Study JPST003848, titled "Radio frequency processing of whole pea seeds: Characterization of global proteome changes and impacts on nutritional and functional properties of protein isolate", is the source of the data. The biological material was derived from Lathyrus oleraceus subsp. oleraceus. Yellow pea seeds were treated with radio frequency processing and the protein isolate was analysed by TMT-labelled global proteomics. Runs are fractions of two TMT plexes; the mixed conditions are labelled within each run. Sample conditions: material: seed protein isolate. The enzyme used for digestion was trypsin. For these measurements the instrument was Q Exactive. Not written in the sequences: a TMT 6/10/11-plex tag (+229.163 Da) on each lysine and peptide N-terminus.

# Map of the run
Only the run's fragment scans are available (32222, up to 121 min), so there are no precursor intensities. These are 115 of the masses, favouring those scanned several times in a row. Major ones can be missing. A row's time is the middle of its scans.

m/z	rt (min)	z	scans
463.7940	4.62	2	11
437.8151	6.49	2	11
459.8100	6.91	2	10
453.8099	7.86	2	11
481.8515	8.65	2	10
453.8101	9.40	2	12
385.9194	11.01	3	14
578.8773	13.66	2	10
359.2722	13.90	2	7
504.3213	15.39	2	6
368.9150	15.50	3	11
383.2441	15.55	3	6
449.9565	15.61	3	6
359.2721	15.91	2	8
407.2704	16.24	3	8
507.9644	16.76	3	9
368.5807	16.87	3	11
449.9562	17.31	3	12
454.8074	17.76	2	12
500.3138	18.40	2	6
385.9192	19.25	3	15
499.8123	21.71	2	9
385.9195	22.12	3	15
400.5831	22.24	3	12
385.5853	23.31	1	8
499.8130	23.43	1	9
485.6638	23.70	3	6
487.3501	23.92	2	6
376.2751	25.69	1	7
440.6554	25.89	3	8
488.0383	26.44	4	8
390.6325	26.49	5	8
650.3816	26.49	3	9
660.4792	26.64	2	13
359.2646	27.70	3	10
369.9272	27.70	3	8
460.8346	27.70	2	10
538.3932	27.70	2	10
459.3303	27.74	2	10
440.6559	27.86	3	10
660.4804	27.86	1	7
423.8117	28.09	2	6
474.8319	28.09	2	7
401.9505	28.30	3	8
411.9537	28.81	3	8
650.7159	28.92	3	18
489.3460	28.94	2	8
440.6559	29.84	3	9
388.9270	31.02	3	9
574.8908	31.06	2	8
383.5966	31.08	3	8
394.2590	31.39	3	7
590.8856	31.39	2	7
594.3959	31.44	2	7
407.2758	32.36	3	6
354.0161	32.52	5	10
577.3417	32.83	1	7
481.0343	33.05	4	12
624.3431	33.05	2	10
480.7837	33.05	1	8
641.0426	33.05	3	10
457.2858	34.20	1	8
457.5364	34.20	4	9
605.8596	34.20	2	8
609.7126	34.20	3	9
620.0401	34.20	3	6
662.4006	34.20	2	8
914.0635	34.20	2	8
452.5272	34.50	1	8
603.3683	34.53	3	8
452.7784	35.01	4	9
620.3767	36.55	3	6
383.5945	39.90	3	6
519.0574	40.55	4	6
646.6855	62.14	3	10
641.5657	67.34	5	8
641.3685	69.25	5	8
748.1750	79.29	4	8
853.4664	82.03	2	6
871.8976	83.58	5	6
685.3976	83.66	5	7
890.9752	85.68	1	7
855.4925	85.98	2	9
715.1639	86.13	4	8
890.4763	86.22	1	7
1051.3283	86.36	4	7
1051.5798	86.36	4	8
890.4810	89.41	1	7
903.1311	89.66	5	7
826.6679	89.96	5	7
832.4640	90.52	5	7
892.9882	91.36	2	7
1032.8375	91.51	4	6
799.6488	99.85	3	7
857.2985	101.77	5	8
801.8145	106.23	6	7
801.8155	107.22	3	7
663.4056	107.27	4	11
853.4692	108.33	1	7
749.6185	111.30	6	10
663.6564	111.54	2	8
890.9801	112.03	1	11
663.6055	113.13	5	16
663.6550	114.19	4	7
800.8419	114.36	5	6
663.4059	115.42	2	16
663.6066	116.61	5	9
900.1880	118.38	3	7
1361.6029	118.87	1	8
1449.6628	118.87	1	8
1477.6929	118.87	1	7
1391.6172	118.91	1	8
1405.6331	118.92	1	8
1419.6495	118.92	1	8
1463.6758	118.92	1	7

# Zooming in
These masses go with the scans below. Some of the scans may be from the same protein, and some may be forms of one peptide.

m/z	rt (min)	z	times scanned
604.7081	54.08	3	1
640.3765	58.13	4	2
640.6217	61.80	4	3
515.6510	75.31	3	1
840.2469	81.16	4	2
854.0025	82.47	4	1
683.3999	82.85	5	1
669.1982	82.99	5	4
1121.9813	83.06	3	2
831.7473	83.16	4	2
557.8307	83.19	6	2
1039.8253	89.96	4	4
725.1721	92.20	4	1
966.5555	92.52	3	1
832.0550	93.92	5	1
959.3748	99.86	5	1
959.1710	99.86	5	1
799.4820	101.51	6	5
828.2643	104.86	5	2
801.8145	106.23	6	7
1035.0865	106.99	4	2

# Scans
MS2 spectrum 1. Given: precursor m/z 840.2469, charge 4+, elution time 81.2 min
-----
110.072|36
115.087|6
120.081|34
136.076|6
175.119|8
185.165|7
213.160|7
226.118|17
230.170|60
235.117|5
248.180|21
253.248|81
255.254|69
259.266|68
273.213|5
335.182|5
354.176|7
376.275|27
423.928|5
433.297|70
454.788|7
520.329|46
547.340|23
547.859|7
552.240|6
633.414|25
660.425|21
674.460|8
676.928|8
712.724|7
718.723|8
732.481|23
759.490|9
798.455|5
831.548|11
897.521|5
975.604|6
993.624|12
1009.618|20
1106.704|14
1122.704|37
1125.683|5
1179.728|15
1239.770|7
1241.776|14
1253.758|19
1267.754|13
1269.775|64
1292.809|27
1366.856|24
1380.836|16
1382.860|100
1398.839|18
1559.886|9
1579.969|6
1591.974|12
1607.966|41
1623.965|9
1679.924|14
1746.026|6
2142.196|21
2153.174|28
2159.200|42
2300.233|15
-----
Ion assignments: 110.072 (immonium H), 120.081 (immonium F), 230.170 (whole tag), 376.275 (y1), 423.928 (b7+++), 433.297 (y2), 454.788 (b4++), 520.329 (y3), 633.414 (y4), 674.460 (b2), 718.723 (b15+++), 732.481 (y5), 831.548 (y6), 1009.618 (b5), 1122.704 (b6), 1241.776 (a7), 1269.775 (b7), 1382.860 (b8), 1623.965 (b10)
Suggested sequence: SKPHTIFLP[Oxidation]QQTDADFILVVLSGK
P(correct): 0.65
Runners-up: anything else (0.35)

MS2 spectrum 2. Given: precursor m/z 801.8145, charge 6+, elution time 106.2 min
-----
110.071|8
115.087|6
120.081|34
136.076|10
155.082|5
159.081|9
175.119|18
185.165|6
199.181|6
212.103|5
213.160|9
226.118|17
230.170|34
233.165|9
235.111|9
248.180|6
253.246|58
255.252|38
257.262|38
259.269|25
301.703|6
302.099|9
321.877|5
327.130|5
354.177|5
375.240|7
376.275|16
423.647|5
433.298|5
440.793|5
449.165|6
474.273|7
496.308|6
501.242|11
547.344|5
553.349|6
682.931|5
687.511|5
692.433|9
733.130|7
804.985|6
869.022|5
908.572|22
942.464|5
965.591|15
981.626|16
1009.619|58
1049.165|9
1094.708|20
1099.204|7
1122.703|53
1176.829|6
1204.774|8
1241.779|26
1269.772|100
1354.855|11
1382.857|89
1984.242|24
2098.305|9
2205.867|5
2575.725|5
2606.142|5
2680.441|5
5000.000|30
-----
Ion assignments: none made
Suggested sequence: no confident match

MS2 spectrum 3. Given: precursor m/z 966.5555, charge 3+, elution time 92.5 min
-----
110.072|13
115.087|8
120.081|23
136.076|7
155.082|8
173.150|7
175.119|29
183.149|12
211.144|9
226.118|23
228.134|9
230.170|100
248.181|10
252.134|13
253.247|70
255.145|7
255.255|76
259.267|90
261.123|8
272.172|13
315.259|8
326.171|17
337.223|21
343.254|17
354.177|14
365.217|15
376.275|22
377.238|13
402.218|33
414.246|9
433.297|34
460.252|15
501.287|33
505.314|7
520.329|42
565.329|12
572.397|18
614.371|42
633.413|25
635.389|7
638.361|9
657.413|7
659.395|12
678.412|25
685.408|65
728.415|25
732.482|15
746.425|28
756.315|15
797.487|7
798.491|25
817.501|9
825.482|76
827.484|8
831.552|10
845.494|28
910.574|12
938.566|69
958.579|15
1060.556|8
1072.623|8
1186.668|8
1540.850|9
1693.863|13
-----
Ion assignments: 110.072 (immonium H), 120.081 (immonium F), 230.170 (whole tag), 354.177 (internal PQQ), 376.275 (y1), 433.297 (y2), 520.329 (y3), 565.329 (b3), 633.413 (y4), 678.412 (b4), 732.482 (y5), 797.487 (a5), 825.482 (b5), 831.552 (y6), 910.574 (a6), 938.566 (b6), 1693.863 (b13)
Suggested sequence: PHTIFLPQQTDADFILVVLSGK
P(correct): 0.99

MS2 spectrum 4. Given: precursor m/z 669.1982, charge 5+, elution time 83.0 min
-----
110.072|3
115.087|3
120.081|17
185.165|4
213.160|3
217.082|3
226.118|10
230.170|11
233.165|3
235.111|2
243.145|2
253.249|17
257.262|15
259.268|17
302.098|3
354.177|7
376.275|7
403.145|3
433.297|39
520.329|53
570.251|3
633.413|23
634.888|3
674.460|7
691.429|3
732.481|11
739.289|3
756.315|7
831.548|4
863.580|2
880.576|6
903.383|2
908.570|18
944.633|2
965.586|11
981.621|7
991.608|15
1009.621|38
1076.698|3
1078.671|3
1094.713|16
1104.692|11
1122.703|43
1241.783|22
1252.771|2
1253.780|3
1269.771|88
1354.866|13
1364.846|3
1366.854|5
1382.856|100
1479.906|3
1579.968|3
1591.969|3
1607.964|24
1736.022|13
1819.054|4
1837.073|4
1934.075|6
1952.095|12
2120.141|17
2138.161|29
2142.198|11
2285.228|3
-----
Relative to scan 3, the neutral mass is about 444.31 Da heavier. The peaks in common include scan 3's y1, y2, y3, y4, y5 and y6. Moved by the same mass: that scan's b3 to 1009.621 (b5 here), b4 to 1122.703 (b6 here), b5 to 1269.771 (b7 here), b6 to 1382.856 (b8 here), b13 to 2138.161 (b15 here).
Ion assignments: 110.072 (immonium H), 120.081 (immonium F), 185.165 (internal LV-CO), 213.160 (internal LV), 217.082 (internal TD), 226.118 (internal PQ), 230.170 (whole tag), 302.098 (internal DAD), 354.177 (internal PQQ), 376.275 (y1), 403.145 (internal TDAD), 433.297 (y2), 520.329 (y3), 570.251 (internal PQQTD), 633.413 (y4), 674.460 (b2), 732.481 (y5), 831.548 (y6), 880.576 (a4), 908.570 (b4), 944.633 (y7), 981.621 (a5), 991.608 (b5-H2O), 1009.621 (b5), 1094.713 (a6), 1104.692 (b6-H2O), 1122.703 (b6), 1241.783 (a7), 1269.771 (b7), 1354.866 (a8), 1364.846 (b8-H2O), 1382.856 (b8), 1479.906 (b9), 1579.968 (a10), 1607.964 (b10), 1736.022 (b11), 1819.054 (b12-H2O), 1837.073 (b12), 1934.075 (b13-H2O), 1952.095 (b13), 2120.141 (b15-H2O), 2138.161 (b15), 2285.228 (b16)
Suggested sequence: SKPHTIFLPQQTDADFILVVLSGK
P(correct): 0.99

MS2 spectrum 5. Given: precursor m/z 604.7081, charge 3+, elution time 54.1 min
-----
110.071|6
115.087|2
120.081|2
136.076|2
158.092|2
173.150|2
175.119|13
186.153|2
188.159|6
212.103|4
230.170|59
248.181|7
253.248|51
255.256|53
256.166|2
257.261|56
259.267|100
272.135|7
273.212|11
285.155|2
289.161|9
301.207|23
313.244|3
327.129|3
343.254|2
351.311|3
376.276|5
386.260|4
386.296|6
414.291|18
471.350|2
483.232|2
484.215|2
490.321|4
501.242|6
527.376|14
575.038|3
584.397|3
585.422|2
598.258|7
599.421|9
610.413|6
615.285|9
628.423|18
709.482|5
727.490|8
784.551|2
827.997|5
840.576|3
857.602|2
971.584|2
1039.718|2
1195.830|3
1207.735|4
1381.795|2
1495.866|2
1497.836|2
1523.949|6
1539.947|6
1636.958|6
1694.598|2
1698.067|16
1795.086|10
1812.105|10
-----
Ion assignments: 230.170 (whole tag), 272.135 (y2-NH3), 273.212 (a1), 289.161 (y2), 301.207 (b1), 327.129 (internal PND), 386.296 (a2), 414.291 (b2), 483.232 (internal PNDR), 527.376 (b3), 598.258 (y5-NH3), 599.421 (b7++), 610.413 (b4-H2O), 615.285 (y5), 628.423 (b4), 709.482 (b5-H2O), 727.490 (b5), 840.576 (b6), 1381.795 (y10-NH3), 1523.949 (b10), 1812.105 (p)
Suggested sequence: AILTVLKPNDRN
P(correct): 0.75
Runners-up: AILTVLKNPDRN (0.25)
Two adjacent residues could be the other way round.

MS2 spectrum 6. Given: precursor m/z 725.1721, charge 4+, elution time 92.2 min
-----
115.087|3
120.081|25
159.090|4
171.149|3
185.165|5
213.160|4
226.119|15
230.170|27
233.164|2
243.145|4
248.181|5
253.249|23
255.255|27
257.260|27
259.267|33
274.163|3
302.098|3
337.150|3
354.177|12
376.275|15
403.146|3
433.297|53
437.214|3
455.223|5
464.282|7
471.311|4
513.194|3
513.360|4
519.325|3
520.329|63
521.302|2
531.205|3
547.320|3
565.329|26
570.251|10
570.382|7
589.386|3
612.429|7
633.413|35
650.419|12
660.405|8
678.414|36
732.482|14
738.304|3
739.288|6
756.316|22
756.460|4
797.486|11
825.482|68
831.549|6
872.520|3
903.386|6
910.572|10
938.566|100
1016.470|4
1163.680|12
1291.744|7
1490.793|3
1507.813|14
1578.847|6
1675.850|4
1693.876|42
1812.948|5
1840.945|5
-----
Same neutral mass as scan 3, at another charge and at about the same time. The peaks in common include scan 3's b6, b13, y1, y2, y3, y4, y5 and y6.
Ion assignments: 120.081 (immonium F), 185.165 (internal LV-CO), 213.160 (internal LV), 226.119 (internal PQ), 230.170 (whole tag), 274.163 (b3-H2O++), 302.098 (internal DAD), 354.177 (internal PQQ), 376.275 (y1), 403.146 (internal TDAD), 433.297 (y2), 455.223 (internal PQQT), 464.282 (b2), 520.329 (y3), 547.320 (b3-H2O), 565.329 (b3), 570.251 (internal PQQTD), 633.413 (y4), 650.419 (a4), 660.405 (y10++), 678.414 (b4), 732.482 (y5), 797.486 (a5), 825.482 (b5), 831.549 (y6), 910.572 (a6), 938.566 (b6), 1163.680 (b8), 1291.744 (b9), 1490.793 (b11-NH3), 1507.813 (b11), 1578.847 (b12), 1675.850 (b13-H2O), 1693.876 (b13), 1812.948 (a14), 1840.945 (b14)
Suggested sequence: PHTIFLPQQTDADFILVVLSGK
P(correct): 0.99

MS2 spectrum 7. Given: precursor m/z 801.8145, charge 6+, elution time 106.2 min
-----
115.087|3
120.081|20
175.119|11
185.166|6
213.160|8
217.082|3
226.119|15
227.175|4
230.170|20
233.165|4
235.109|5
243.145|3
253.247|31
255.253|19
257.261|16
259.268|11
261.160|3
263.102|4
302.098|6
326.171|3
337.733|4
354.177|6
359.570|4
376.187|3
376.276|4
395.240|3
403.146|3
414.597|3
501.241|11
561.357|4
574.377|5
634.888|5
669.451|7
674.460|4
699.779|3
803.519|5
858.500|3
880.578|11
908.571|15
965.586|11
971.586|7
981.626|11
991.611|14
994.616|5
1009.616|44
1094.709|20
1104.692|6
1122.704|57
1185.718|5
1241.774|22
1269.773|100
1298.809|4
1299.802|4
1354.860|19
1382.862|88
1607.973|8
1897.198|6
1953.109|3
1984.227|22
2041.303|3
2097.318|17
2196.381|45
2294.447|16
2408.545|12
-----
Ion assignments: none made
Suggested sequence: no confident match

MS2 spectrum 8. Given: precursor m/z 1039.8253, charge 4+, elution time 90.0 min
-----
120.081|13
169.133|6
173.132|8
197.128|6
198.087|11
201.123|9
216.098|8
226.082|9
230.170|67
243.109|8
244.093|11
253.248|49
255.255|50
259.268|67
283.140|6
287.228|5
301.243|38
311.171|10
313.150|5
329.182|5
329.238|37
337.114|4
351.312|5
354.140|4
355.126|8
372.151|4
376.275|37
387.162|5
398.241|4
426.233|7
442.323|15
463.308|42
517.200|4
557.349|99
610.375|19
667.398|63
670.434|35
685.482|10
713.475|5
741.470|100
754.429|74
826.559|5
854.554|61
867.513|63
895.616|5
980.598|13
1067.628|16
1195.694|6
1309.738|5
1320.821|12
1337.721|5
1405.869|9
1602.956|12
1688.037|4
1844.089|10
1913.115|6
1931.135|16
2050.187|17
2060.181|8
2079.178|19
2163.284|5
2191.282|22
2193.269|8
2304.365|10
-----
Ion assignments: 120.081 (immonium F), 230.170 (whole tag), 283.140 (internal PGQ), 311.171 (internal PVN), 329.182 (internal QSI), 376.275 (y1), 463.308 (y2), 610.375 (y3), 667.398 (y4), 754.429 (y5), 867.513 (y6), 980.598 (y7), 1067.628 (y8), 1195.694 (y9)
Suggested sequence: DDEDELRVLDLAIPVNRPGQIQNQQSILSGFSK isolated at M+3
P(correct): 0.75
Runners-up: DDEDELRVLDLAIPVN[Deamidated]RPGQIQNQQSILSGFSK isolated at M+2 (0.05); DDEDELRVLDLAIPVNRPGQIQN[Deamidated]QQSILSGFSK isolated at M+2 (0.05); anything else (0.15)
Deamidation and a 13C precursor both add about 1 Da.

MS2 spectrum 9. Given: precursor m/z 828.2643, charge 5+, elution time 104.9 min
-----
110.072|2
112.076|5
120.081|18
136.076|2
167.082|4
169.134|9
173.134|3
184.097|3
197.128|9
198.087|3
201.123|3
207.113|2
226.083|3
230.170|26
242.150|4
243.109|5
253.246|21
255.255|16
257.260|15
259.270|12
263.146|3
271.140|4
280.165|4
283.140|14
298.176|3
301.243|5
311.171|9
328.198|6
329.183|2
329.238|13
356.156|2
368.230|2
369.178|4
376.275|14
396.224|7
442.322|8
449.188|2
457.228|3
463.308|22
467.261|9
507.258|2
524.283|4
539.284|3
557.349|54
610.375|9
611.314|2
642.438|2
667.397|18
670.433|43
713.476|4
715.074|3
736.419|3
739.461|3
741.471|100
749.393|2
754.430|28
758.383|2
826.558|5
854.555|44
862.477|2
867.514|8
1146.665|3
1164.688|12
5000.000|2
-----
Ion assignments: 120.081 (immonium F), 169.134 (internal PV-CO), 197.128 (internal PV), 201.123 (internal SI), 230.170 (whole tag), 242.150 (internal QI), 243.109 (internal NQ), 283.140 (internal PGQ), 301.243 (a1), 311.171 (internal PVN), 329.183 (internal IQS), 329.238 (b1), 376.275 (y1), 396.224 (internal PGQI), 442.322 (b2), 463.308 (y2), 524.283 (internal PGQIQ), 557.349 (b3), 610.375 (y3), 611.314 (internal PGQIQS), 642.438 (a4), 667.397 (y4), 670.433 (b4), 713.476 (a5), 736.419 (y5-H2O), 741.471 (b5), 754.430 (y5), 826.558 (a6), 854.555 (b6), 867.514 (y6)
Suggested sequence: VLDLAIPVNRPGQIQSFLLPGNQNQQSILSGFSK
P(correct): 0.90

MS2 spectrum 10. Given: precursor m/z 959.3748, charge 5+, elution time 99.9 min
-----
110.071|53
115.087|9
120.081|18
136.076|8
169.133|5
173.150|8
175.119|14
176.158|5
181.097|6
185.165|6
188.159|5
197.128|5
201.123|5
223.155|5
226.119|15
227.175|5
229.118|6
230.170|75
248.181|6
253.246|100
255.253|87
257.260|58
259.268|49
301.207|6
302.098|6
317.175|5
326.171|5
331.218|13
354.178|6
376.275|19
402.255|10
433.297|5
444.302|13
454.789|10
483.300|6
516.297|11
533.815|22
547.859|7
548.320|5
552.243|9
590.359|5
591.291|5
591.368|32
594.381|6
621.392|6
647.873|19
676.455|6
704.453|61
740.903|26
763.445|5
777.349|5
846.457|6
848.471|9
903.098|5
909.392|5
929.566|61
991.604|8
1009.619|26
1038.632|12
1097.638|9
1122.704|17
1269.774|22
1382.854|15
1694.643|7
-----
Ion assignments: 110.071 (immonium H), 120.081 (immonium F), 175.119 (y1), 230.170 (whole tag), 454.789 (b4++), 991.604 (b5-H2O), 1009.619 (b5), 1122.704 (b6), 1269.774 (b7), 1382.854 (b8)
Suggested sequence: SKPHTIFLPQQTDADFILVVLSGKAILTVLKPNDR isolated at M+1
P(correct): 0.55
Runners-up: anything else (0.45)

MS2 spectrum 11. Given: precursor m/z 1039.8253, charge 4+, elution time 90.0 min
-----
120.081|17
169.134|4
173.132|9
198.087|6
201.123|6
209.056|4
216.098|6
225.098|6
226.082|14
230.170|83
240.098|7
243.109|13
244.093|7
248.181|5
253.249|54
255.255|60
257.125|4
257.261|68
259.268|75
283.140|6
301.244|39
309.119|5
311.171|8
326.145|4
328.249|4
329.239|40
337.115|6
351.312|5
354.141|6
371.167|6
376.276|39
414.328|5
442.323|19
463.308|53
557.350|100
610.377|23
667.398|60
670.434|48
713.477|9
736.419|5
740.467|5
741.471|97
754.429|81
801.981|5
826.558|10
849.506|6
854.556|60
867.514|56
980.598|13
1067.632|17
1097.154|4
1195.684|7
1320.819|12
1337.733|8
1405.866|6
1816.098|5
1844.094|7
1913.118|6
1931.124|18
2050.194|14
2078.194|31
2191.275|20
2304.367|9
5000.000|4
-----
Ion assignments: 120.081 (immonium F), 230.170 (whole tag), 283.140 (internal PGQ), 311.171 (internal PVN), 371.167 (internal QNQ), 376.276 (y1), 463.308 (y2), 610.377 (y3), 667.398 (y4), 736.419 (y5-H2O), 754.429 (y5), 849.506 (y6-H2O), 867.514 (y6), 980.598 (y7), 1067.632 (y8), 1195.684 (y9)
Suggested sequence: DDEDELRVLDLAIPVNRPGQIQNQQSILSGFSK isolated at M+3
P(correct): 0.75
Runners-up: DDEDELRVLDLAIPVN[Deamidated]RPGQIQNQQSILSGFSK isolated at M+2 (0.05); DDEDELRVLDLAIPVNRPGQIQN[Deamidated]QQSILSGFSK isolated at M+2 (0.05); anything else (0.15)
Deamidation and a 13C precursor both add about 1 Da.

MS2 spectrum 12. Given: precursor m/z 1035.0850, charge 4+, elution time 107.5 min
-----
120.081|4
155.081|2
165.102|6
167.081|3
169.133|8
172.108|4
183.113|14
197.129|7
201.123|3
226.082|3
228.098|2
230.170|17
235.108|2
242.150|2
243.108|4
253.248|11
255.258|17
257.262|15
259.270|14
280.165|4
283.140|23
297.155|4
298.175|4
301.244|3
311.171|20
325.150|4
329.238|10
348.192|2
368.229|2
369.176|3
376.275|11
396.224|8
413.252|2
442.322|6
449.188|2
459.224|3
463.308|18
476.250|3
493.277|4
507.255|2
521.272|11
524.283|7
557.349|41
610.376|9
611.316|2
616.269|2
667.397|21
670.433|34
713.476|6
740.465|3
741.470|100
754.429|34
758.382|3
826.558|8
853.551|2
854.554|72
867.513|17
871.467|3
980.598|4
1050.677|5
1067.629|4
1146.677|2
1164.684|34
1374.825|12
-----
The same neutral mass as scan 9, in a different charge state, but 3 min later. Shared peaks include that scan's b5, b6, y1, y2, y3, y4, y5 and y6.
Ion assignments: 120.081 (immonium F), 155.081 (internal PG), 169.133 (internal PV-CO), 183.113 (internal SI-H2O), 197.129 (internal PV), 201.123 (internal SI), 230.170 (whole tag), 235.108 (internal SF), 242.150 (internal QI), 243.108 (internal NQ), 283.140 (internal PGQ), 301.244 (a1), 311.171 (internal PVN), 329.238 (b1), 348.192 (internal SFL), 376.275 (y1), 396.224 (internal PGQI), 442.322 (b2), 463.308 (y2), 476.250 (internal IQSF), 524.283 (internal PGQIQ), 557.349 (b3), 610.376 (y3), 611.316 (internal PGQIQS), 667.397 (y4), 670.433 (b4), 713.476 (a5), 741.470 (b5), 754.429 (y5), 826.558 (a6), 854.554 (b6), 867.513 (y6), 980.598 (y7), 1050.677 (b8), 1067.629 (y8)
Suggested sequence: VLDLAIPVNRPGQIQSFLLPGNQNQQSILSGFSK
P(correct): 0.90

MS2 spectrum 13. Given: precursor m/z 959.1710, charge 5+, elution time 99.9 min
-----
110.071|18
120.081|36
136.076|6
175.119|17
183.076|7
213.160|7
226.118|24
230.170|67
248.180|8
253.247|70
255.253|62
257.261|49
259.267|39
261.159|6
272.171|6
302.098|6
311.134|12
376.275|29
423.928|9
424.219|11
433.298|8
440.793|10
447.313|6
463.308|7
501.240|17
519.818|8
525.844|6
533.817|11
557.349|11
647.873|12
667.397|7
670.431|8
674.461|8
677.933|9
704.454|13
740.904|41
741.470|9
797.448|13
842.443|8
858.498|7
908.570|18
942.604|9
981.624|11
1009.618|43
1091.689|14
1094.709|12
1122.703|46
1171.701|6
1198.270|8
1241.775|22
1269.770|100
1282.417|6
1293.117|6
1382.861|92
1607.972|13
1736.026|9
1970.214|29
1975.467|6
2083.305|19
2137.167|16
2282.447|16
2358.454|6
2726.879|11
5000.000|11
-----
Relative to scan 4, the neutral mass is about 1449.86 Da heavier. The peaks in common include that scan's b2, b4, b5, b6, b7, b8, b10 and b11. Shifted by that mass: scan 4's y3 to 1970.214 (y14 here), y4 to 2083.305 (y15 here).
Ion assignments: 110.071 (immonium H), 120.081 (immonium F), 175.119 (y1), 213.160 (internal LV), 226.118 (internal PQ), 230.170 (whole tag), 261.159 (internal IF), 302.098 (internal DAD), 423.928 (b7+++), 501.240 (y4), 674.461 (b2), 858.498 (y5), 908.570 (b4), 981.624 (a5), 1009.618 (b5), 1091.689 (y16++), 1094.709 (a6), 1122.703 (b6), 1171.701 (y8), 1241.775 (a7), 1269.770 (b7), 1382.861 (b8), 1607.972 (b10), 1736.026 (b11), 1970.214 (y14), 2083.305 (y15)
Suggested sequence: SKPHTIFLPQQTDADFILVVLSGKAILTVLKPNDR
P(correct): 0.90

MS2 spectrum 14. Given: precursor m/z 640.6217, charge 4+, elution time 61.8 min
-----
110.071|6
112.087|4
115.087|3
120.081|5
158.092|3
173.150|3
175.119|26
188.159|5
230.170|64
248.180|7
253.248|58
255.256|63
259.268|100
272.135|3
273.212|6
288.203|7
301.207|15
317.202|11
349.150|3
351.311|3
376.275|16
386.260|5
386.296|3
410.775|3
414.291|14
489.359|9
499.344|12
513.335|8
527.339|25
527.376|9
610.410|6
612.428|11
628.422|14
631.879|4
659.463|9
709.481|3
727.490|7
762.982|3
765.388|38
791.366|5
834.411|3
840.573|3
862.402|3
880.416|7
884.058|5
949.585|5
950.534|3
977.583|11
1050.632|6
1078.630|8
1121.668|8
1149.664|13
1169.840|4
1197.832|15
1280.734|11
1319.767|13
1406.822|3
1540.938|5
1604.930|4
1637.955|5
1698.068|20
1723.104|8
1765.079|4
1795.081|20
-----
Ion assignments: 112.087 (immonium R-NH3), 120.081 (immonium F), 158.092 (y1-NH3), 175.119 (y1), 230.170 (whole tag), 273.212 (a1), 301.207 (b1), 349.150 (internal SFN), 386.296 (a2), 414.291 (b2), 527.376 (b3), 610.410 (b4-H2O), 628.422 (b4), 709.481 (b5-H2O), 727.490 (b5), 765.388 (y6), 840.573 (b6), 862.402 (y7-H2O), 880.416 (y7), 1169.840 (a7), 1197.832 (b7), 1795.081 (b12)
Suggested sequence: AILTVLKPNDRDSFNLER
P(correct): 0.85
Runners-up: anything else (0.15)

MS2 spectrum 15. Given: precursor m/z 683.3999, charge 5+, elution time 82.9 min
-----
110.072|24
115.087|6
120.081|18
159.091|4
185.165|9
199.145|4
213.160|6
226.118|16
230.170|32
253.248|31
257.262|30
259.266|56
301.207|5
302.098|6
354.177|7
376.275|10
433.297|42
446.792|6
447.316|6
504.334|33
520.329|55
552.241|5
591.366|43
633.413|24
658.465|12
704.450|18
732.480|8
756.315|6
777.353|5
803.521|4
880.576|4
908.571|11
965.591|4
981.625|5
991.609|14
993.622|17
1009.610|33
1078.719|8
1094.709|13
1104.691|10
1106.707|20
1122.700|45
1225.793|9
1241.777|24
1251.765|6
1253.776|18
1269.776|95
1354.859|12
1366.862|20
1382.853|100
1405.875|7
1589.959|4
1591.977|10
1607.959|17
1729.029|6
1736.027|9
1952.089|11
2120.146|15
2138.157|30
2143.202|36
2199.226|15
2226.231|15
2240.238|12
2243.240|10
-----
Compared with scan 4, the neutral mass is about 71.01 Da heavier. Shared peaks include scan 4's b5, b6, b7, b8, b10, b11, b13 and b15.
Ion assignments: 110.072 (immonium H), 120.081 (immonium F), 185.165 (internal LV-CO), 199.145 (internal VV), 213.160 (internal LV), 226.118 (internal PQ), 230.170 (whole tag), 302.098 (internal DAD), 354.177 (internal PQQ), 447.316 (y2), 504.334 (y3), 591.366 (y4), 704.450 (y5), 803.521 (y6), 880.576 (a4), 908.571 (b4), 981.625 (a5), 991.609 (b5-H2O), 1009.610 (b5), 1094.709 (a6), 1104.691 (b6-H2O), 1122.700 (b6), 1241.777 (a7), 1251.765 (b7-H2O), 1269.776 (b7), 1354.859 (a8), 1382.853 (b8), 1589.959 (b10-H2O), 1607.959 (b10), 1736.027 (b11), 1952.089 (b13), 2120.146 (b15-H2O), 2138.157 (b15)
Suggested sequence: SKPHTIFLPQQTDADFILVVLSGKA
P(correct): 0.99

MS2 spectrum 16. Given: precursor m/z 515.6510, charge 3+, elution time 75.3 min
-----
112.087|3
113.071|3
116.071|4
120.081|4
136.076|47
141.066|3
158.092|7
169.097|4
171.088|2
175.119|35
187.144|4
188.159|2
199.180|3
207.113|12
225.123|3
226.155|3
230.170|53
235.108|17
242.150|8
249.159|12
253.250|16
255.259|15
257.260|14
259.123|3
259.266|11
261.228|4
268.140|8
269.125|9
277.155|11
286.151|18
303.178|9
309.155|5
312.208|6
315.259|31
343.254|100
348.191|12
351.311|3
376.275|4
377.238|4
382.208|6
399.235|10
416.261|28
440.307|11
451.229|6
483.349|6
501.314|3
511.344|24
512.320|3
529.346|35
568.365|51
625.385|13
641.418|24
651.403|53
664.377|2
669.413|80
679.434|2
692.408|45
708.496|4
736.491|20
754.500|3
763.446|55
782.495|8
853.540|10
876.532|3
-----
Ion assignments: 112.087 (immonium R-NH3), 136.076 (immonium Y), 158.092 (y1-NH3), 169.097 (internal PA), 175.119 (y1), 230.170 (whole tag), 249.159 (internal YL-CO), 277.155 (internal YL), 315.259 (a1), 343.254 (b1), 440.307 (b2), 483.349 (a3), 501.314 (y4), 511.344 (b3), 568.365 (b4), 641.418 (a5), 651.403 (b5-H2O), 664.377 (y5), 669.413 (b5), 754.500 (a6), 763.446 (y6), 782.495 (b6), 876.532 (y7)
Suggested sequence: LPAGTIVYLVNR
P(correct): 0.99

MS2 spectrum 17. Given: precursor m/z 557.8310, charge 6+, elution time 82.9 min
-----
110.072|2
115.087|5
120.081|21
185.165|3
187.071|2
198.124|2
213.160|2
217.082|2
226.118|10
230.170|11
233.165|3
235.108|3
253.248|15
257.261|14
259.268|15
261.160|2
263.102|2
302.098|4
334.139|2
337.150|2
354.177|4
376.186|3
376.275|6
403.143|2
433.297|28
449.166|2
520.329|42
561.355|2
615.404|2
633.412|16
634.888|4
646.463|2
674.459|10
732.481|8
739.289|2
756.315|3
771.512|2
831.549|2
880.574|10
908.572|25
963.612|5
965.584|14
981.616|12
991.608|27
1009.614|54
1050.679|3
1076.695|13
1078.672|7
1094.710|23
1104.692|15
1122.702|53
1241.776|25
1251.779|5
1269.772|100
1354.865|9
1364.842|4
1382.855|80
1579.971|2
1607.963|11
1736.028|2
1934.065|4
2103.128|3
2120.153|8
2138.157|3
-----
Same neutral mass as scan 4, in a different charge state and at about the same time. Recurring here: scan 4's b11, b15, y1, y2, y3, y4, y5 and y6.
Ion assignments: 110.072 (immonium H), 120.081 (immonium F), 185.165 (internal LV-CO), 187.071 (internal DA), 198.124 (internal PQ-CO), 213.160 (internal LV), 217.082 (internal TD), 226.118 (internal PQ), 230.170 (whole tag), 233.165 (internal IF-CO), 235.108 (internal DF-CO), 261.160 (internal IF), 263.102 (internal DF), 302.098 (internal DAD), 334.139 (internal ADF), 354.177 (internal PQQ), 376.186 (internal DFI), 376.275 (y1), 403.143 (internal TDAD), 433.297 (y2), 449.166 (internal DADF), 520.329 (y3), 615.404 (y4-H2O), 633.412 (y4), 646.463 (a2), 674.459 (b2), 732.481 (y5), 771.512 (b3), 831.549 (y6), 880.574 (a4), 908.572 (b4), 991.608 (b5-H2O), 1009.614 (b5), 1094.710 (a6), 1104.692 (b6-H2O), 1122.702 (b6), 1241.776 (a7), 1269.772 (b7), 1354.865 (a8), 1364.842 (b8-H2O), 1382.855 (b8), 1579.971 (a10), 1607.963 (b10), 1736.028 (b11), 2120.153 (b15-H2O), 2138.157 (b15)
Suggested sequence: SKPHTIFLPQQTDADFILVVLSGK
P(correct): 0.99

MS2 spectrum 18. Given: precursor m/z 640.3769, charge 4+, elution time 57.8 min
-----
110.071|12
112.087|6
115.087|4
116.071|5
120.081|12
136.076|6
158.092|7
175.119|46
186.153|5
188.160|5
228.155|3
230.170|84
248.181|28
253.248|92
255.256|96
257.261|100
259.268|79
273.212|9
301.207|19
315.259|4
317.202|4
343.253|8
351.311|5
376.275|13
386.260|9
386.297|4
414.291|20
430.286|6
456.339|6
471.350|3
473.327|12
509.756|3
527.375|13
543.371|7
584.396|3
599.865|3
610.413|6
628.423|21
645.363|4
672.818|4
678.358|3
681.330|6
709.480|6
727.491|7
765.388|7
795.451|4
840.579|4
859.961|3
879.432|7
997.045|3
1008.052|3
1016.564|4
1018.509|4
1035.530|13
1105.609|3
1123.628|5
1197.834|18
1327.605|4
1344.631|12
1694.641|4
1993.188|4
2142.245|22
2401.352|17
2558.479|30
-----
Ion assignments: 112.087 (immonium R-NH3), 120.081 (immonium F), 158.092 (y1-NH3), 175.119 (y1), 230.170 (whole tag), 273.212 (a1), 301.207 (b1), 386.297 (a2), 414.291 (b2), 509.756 (y8-NH3++), 527.375 (b3), 610.413 (b4-H2O), 628.423 (b4), 672.818 (y11-NH3++), 678.358 (y5), 681.330 (y11++), 709.480 (b5-H2O), 727.491 (b5), 765.388 (y6), 840.579 (b6), 859.961 (y12++), 879.432 (y7), 1008.052 (y15-NH3++), 1016.564 (y15++), 1018.509 (y8-NH3), 1035.530 (y8), 1197.834 (b7), 1344.631 (y11-NH3), 2142.245 (b15), 2558.479 (p)
Suggested sequence: AILTVLKPNDRNSFNIER
P(correct): 0.50
Runners-up: AILTVLKPNDRNSFNLER (0.50)
The I/L forms fit the peaks equally well.

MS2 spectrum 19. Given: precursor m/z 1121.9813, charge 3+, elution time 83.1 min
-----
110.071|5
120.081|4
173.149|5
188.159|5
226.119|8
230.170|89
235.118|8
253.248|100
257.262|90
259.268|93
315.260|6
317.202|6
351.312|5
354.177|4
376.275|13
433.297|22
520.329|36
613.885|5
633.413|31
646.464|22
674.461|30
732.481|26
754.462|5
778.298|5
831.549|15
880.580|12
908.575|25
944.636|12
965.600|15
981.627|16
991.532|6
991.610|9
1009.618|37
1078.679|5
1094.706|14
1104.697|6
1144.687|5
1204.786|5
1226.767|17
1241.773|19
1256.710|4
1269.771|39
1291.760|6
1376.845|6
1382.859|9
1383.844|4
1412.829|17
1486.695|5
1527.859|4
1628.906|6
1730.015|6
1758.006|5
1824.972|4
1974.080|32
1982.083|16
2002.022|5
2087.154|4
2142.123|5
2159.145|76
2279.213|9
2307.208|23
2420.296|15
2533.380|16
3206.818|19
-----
Relative to scan 4, this peptide measures about 21.97 Da heavier. Recurring here: scan 4's b8, y1, y2, y3, y4, y5, y6 and y7. Moved by the same mass: that scan's b13 to 1974.080, b16 to 2307.208.
Ion assignments: 110.071 (immonium H), 120.081 (immonium F), 226.119 (internal PQ), 230.170 (whole tag), 235.118 (internal PH), 317.202 (b1), 354.177 (internal PQQ), 376.275 (y1), 433.297 (y2), 520.329 (y3), 633.413 (y4), 646.464 (a2), 674.461 (b2), 732.481 (y5), 831.549 (y6), 880.580 (a4), 908.575 (b4), 944.636 (y7), 981.627 (a5), 991.610 (b5-H2O), 1009.618 (b5), 1104.697 (b6-H2O), 1204.786 (y9), 1241.773 (a7), 1269.771 (b7), 1382.859 (b8), 1527.859 (y12), 1628.906 (y13), 1974.080 (b13), 1982.083 (y16), 2142.123 (b15-H2O), 2279.213 (a16), 2307.208 (b16), 2420.296 (b17), 2533.380 (b18)
Suggested sequence: SKPHTIFLPQQTDADFILVVLSGK, carrying a sodium ion in place of a proton (+21.982 Da) at an undetermined site
P(correct): 0.90

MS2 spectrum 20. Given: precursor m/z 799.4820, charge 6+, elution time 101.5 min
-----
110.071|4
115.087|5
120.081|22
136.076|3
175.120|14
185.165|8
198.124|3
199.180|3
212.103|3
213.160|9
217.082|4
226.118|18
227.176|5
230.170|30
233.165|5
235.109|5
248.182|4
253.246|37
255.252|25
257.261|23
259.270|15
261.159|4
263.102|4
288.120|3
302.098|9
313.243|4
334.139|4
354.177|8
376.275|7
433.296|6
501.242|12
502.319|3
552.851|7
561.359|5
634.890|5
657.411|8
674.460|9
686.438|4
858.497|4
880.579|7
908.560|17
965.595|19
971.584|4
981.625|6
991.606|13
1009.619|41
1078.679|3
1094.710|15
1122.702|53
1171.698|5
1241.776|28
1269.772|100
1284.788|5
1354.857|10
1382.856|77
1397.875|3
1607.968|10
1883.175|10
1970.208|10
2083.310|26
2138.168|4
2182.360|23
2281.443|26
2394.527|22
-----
The same neutral mass as scan 13, in a different charge state, but 2 min later. Recurring here: that scan's b8, b10, y1, y4, y5, y8, y14 and y15.
Ion assignments: 110.071 (immonium H), 120.081 (immonium F), 175.120 (y1), 185.165 (internal LV-CO), 198.124 (internal PQ-CO), 199.180 (internal IL-CO), 212.103 (internal PN), 213.160 (internal LV), 217.082 (internal TD), 226.118 (internal PQ), 227.176 (internal IL), 230.170 (whole tag), 233.165 (internal IF-CO), 235.109 (internal DF-CO), 261.159 (internal IF), 263.102 (internal DF), 288.120 (internal TDA), 302.098 (internal DAD), 334.139 (internal ADF), 354.177 (internal PQQ), 501.242 (y4), 502.319 (internal SGK), 552.851 (b6-H2O++), 657.411 (y14+++), 674.460 (b2), 858.497 (y5), 971.584 (y6), 981.625 (a5), 991.606 (b5-H2O), 1009.619 (b5), 1094.710 (a6), 1122.702 (b6), 1171.698 (y8), 1241.776 (a7), 1269.772 (b7), 1284.788 (y9), 1354.857 (a8), 1382.856 (b8), 1397.875 (y10), 1607.968 (b10), 1883.175 (y13), 1970.208 (y14), 2083.310 (y15), 2138.168 (b15), 2182.360 (y16), 2281.443 (y17), 2394.527 (y18)
Suggested sequence: SKPHTIFLPQQTDADFILVVLSGKAILTVLKPNDR
P(correct): 0.99

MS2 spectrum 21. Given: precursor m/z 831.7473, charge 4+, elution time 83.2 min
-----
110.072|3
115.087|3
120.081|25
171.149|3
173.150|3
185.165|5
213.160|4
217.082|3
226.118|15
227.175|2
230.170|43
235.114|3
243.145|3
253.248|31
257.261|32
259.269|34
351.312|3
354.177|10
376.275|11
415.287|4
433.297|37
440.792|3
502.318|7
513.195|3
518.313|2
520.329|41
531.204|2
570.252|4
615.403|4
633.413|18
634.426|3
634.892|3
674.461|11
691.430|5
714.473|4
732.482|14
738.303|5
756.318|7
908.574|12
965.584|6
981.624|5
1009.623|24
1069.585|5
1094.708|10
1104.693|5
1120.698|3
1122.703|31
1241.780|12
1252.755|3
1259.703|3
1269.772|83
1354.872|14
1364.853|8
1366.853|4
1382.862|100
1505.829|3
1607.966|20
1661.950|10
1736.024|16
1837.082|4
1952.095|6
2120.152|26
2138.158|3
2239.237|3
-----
Ion assignments: none made
Suggested sequence: unidentified

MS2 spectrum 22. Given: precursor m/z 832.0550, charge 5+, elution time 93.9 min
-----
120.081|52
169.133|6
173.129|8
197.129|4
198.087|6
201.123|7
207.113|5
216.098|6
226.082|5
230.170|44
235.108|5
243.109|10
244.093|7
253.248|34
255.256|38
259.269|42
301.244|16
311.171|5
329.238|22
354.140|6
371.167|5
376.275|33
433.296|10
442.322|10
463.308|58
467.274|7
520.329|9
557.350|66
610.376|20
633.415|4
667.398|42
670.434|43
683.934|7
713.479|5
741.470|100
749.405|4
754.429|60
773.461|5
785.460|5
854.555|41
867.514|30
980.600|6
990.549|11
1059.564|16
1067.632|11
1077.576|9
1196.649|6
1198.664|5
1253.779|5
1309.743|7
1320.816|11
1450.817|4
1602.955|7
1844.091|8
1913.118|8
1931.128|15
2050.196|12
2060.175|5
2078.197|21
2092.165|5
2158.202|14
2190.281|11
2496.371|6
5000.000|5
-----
Ion assignments: 120.081 (immonium F), 230.170 (whole tag), 311.171 (internal PVN), 371.167 (internal QNQ), 376.275 (y1), 463.308 (y2), 467.274 (internal PVNR), 610.376 (y3), 667.398 (y4), 754.429 (y5), 867.514 (y6), 980.600 (y7), 1067.632 (y8)
Suggested sequence: DDEDELRVLDLAIPVNRPGQIQNQQSILSGFSK isolated at M+3
P(correct): 0.75
Runners-up: DDEDELRVLDLAIPVNRPGQIQN[Deamidated]QQSILSGFSK isolated at M+2 (0.05); anything else (0.20)
Deamidation and a 13C precursor both add about 1 Da.

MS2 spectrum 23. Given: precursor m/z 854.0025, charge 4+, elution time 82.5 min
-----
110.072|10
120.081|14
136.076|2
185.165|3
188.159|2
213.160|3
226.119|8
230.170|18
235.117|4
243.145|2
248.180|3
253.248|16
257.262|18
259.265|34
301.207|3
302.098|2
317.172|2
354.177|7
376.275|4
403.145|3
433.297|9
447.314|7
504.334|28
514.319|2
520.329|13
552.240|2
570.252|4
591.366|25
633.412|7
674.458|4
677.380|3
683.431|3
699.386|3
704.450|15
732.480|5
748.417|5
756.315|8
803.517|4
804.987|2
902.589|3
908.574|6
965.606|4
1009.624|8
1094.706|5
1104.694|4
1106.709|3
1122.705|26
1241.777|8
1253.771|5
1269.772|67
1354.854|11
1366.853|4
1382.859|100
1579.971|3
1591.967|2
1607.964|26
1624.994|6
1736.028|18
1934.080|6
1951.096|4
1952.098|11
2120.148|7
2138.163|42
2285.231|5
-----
The same neutral mass as scan 15, in a different charge state and at about the same time. Shared peaks include scan 15's b11, b13, b15, y2, y3, y4, y5 and y6.
Ion assignments: 110.072 (immonium H), 120.081 (immonium F), 185.165 (internal LV-CO), 213.160 (internal LV), 226.119 (internal PQ), 230.170 (whole tag), 235.117 (internal PH), 302.098 (internal DAD), 354.177 (internal PQQ), 403.145 (internal TDAD), 447.314 (y2), 504.334 (y3), 570.252 (internal PQQTD), 591.366 (y4), 674.458 (b2), 704.450 (y5), 803.517 (y6), 902.589 (y7), 908.574 (b4), 1009.624 (b5), 1094.706 (a6), 1104.694 (b6-H2O), 1122.705 (b6), 1241.777 (a7), 1269.772 (b7), 1354.854 (a8), 1382.859 (b8), 1579.971 (a10), 1607.964 (b10), 1736.028 (b11), 1934.080 (y16), 1952.098 (b13), 2120.148 (b15-H2O), 2138.163 (b15), 2285.231 (b16)
Suggested sequence: SKPHTIFLPQQTDADFILVVLSGKA
P(correct): 0.99

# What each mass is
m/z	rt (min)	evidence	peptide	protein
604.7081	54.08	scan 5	AILTVLKPNDRN (uncertain)	a variant or close relative of Cupin type-1 domain-containing protein (A0A9D5AEW2), if the peptide is right
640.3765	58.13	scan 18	AILTVLKPNDRNSFNIER (I or L uncertain)	a variant or close relative of Cupin type-1 domain-containing protein (A0A9D5AEW2)
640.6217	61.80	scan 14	AILTVLKPNDRDSFNLER	Cupin type-1 domain-containing protein (A0A9D5AEW2)
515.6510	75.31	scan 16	LPAGTIVYLVNR	a variant or close relative of Cupin type-1 domain-containing protein (A0A9D5AEW2)
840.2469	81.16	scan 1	SKPHTIFLP[Oxidation]QQTDADFILVVLSGK (uncertain)	Cupin type-1 domain-containing protein (A0A9D5AEW2), if the peptide is right
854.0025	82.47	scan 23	SKPHTIFLPQQTDADFILVVLSGKA	Cupin type-1 domain-containing protein (A0A9D5AEW2)
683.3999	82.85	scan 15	SKPHTIFLPQQTDADFILVVLSGKA	Cupin type-1 domain-containing protein (A0A9D5AEW2)
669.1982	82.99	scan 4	SKPHTIFLPQQTDADFILVVLSGK	Cupin type-1 domain-containing protein (A0A9D5AEW2)
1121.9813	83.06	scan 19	SKPHTIFLPQQTDADFILVVLSGK plus a sodium ion in place of a proton (+21.982 Da), site not determined	Cupin type-1 domain-containing protein (A0A9D5AEW2)
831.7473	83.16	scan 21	unknown	-
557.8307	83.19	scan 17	SKPHTIFLPQQTDADFILVVLSGK	Cupin type-1 domain-containing protein (A0A9D5AEW2)
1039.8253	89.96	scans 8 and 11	DDEDELRVLDLAIPVNRPGQIQNQQSILSGFSK isolated at M+3 (uncertain)	a variant or close relative of Cupin type-1 domain-containing protein (A0A9D5AEW2)
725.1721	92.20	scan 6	PHTIFLPQQTDADFILVVLSGK	Cupin type-1 domain-containing protein (A0A9D5AEW2)
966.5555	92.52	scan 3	PHTIFLPQQTDADFILVVLSGK	Cupin type-1 domain-containing protein (A0A9D5AEW2)
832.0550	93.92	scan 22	DDEDELRVLDLAIPVNRPGQIQNQQSILSGFSK isolated at M+3 (uncertain)	a variant or close relative of Cupin type-1 domain-containing protein (A0A9D5AEW2), if the peptide is right
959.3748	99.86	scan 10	SKPHTIFLPQQTDADFILVVLSGKAILTVLKPNDR isolated at M+1 (uncertain)	Cupin type-1 domain-containing protein (A0A9D5AEW2), if the peptide is right
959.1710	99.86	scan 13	SKPHTIFLPQQTDADFILVVLSGKAILTVLKPNDR	Cupin type-1 domain-containing protein (A0A9D5AEW2)
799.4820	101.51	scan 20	SKPHTIFLPQQTDADFILVVLSGKAILTVLKPNDR	Cupin type-1 domain-containing protein (A0A9D5AEW2)
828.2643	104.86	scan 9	VLDLAIPVNRPGQIQSFLLPGNQNQQSILSGFSK	a variant or close relative of Cupin type-1 domain-containing protein (A0A9D5AEW2)
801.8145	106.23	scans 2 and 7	unknown	-
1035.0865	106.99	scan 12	VLDLAIPVNRPGQIQSFLLPGNQNQQSILSGFSK	a variant or close relative of Cupin type-1 domain-containing protein (A0A9D5AEW2)

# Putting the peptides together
- Scans 3, 4, 6, 8, 9, 11, 12, 13, 14, 15, 16, 17, 18, 19, 20 and 23: 9 peptides of Cupin type-1 domain-containing protein (KIW84_050650, A0A9D5AEW2) or of its close relatives. Scans 1, 5, 10 and 22 may belong here too.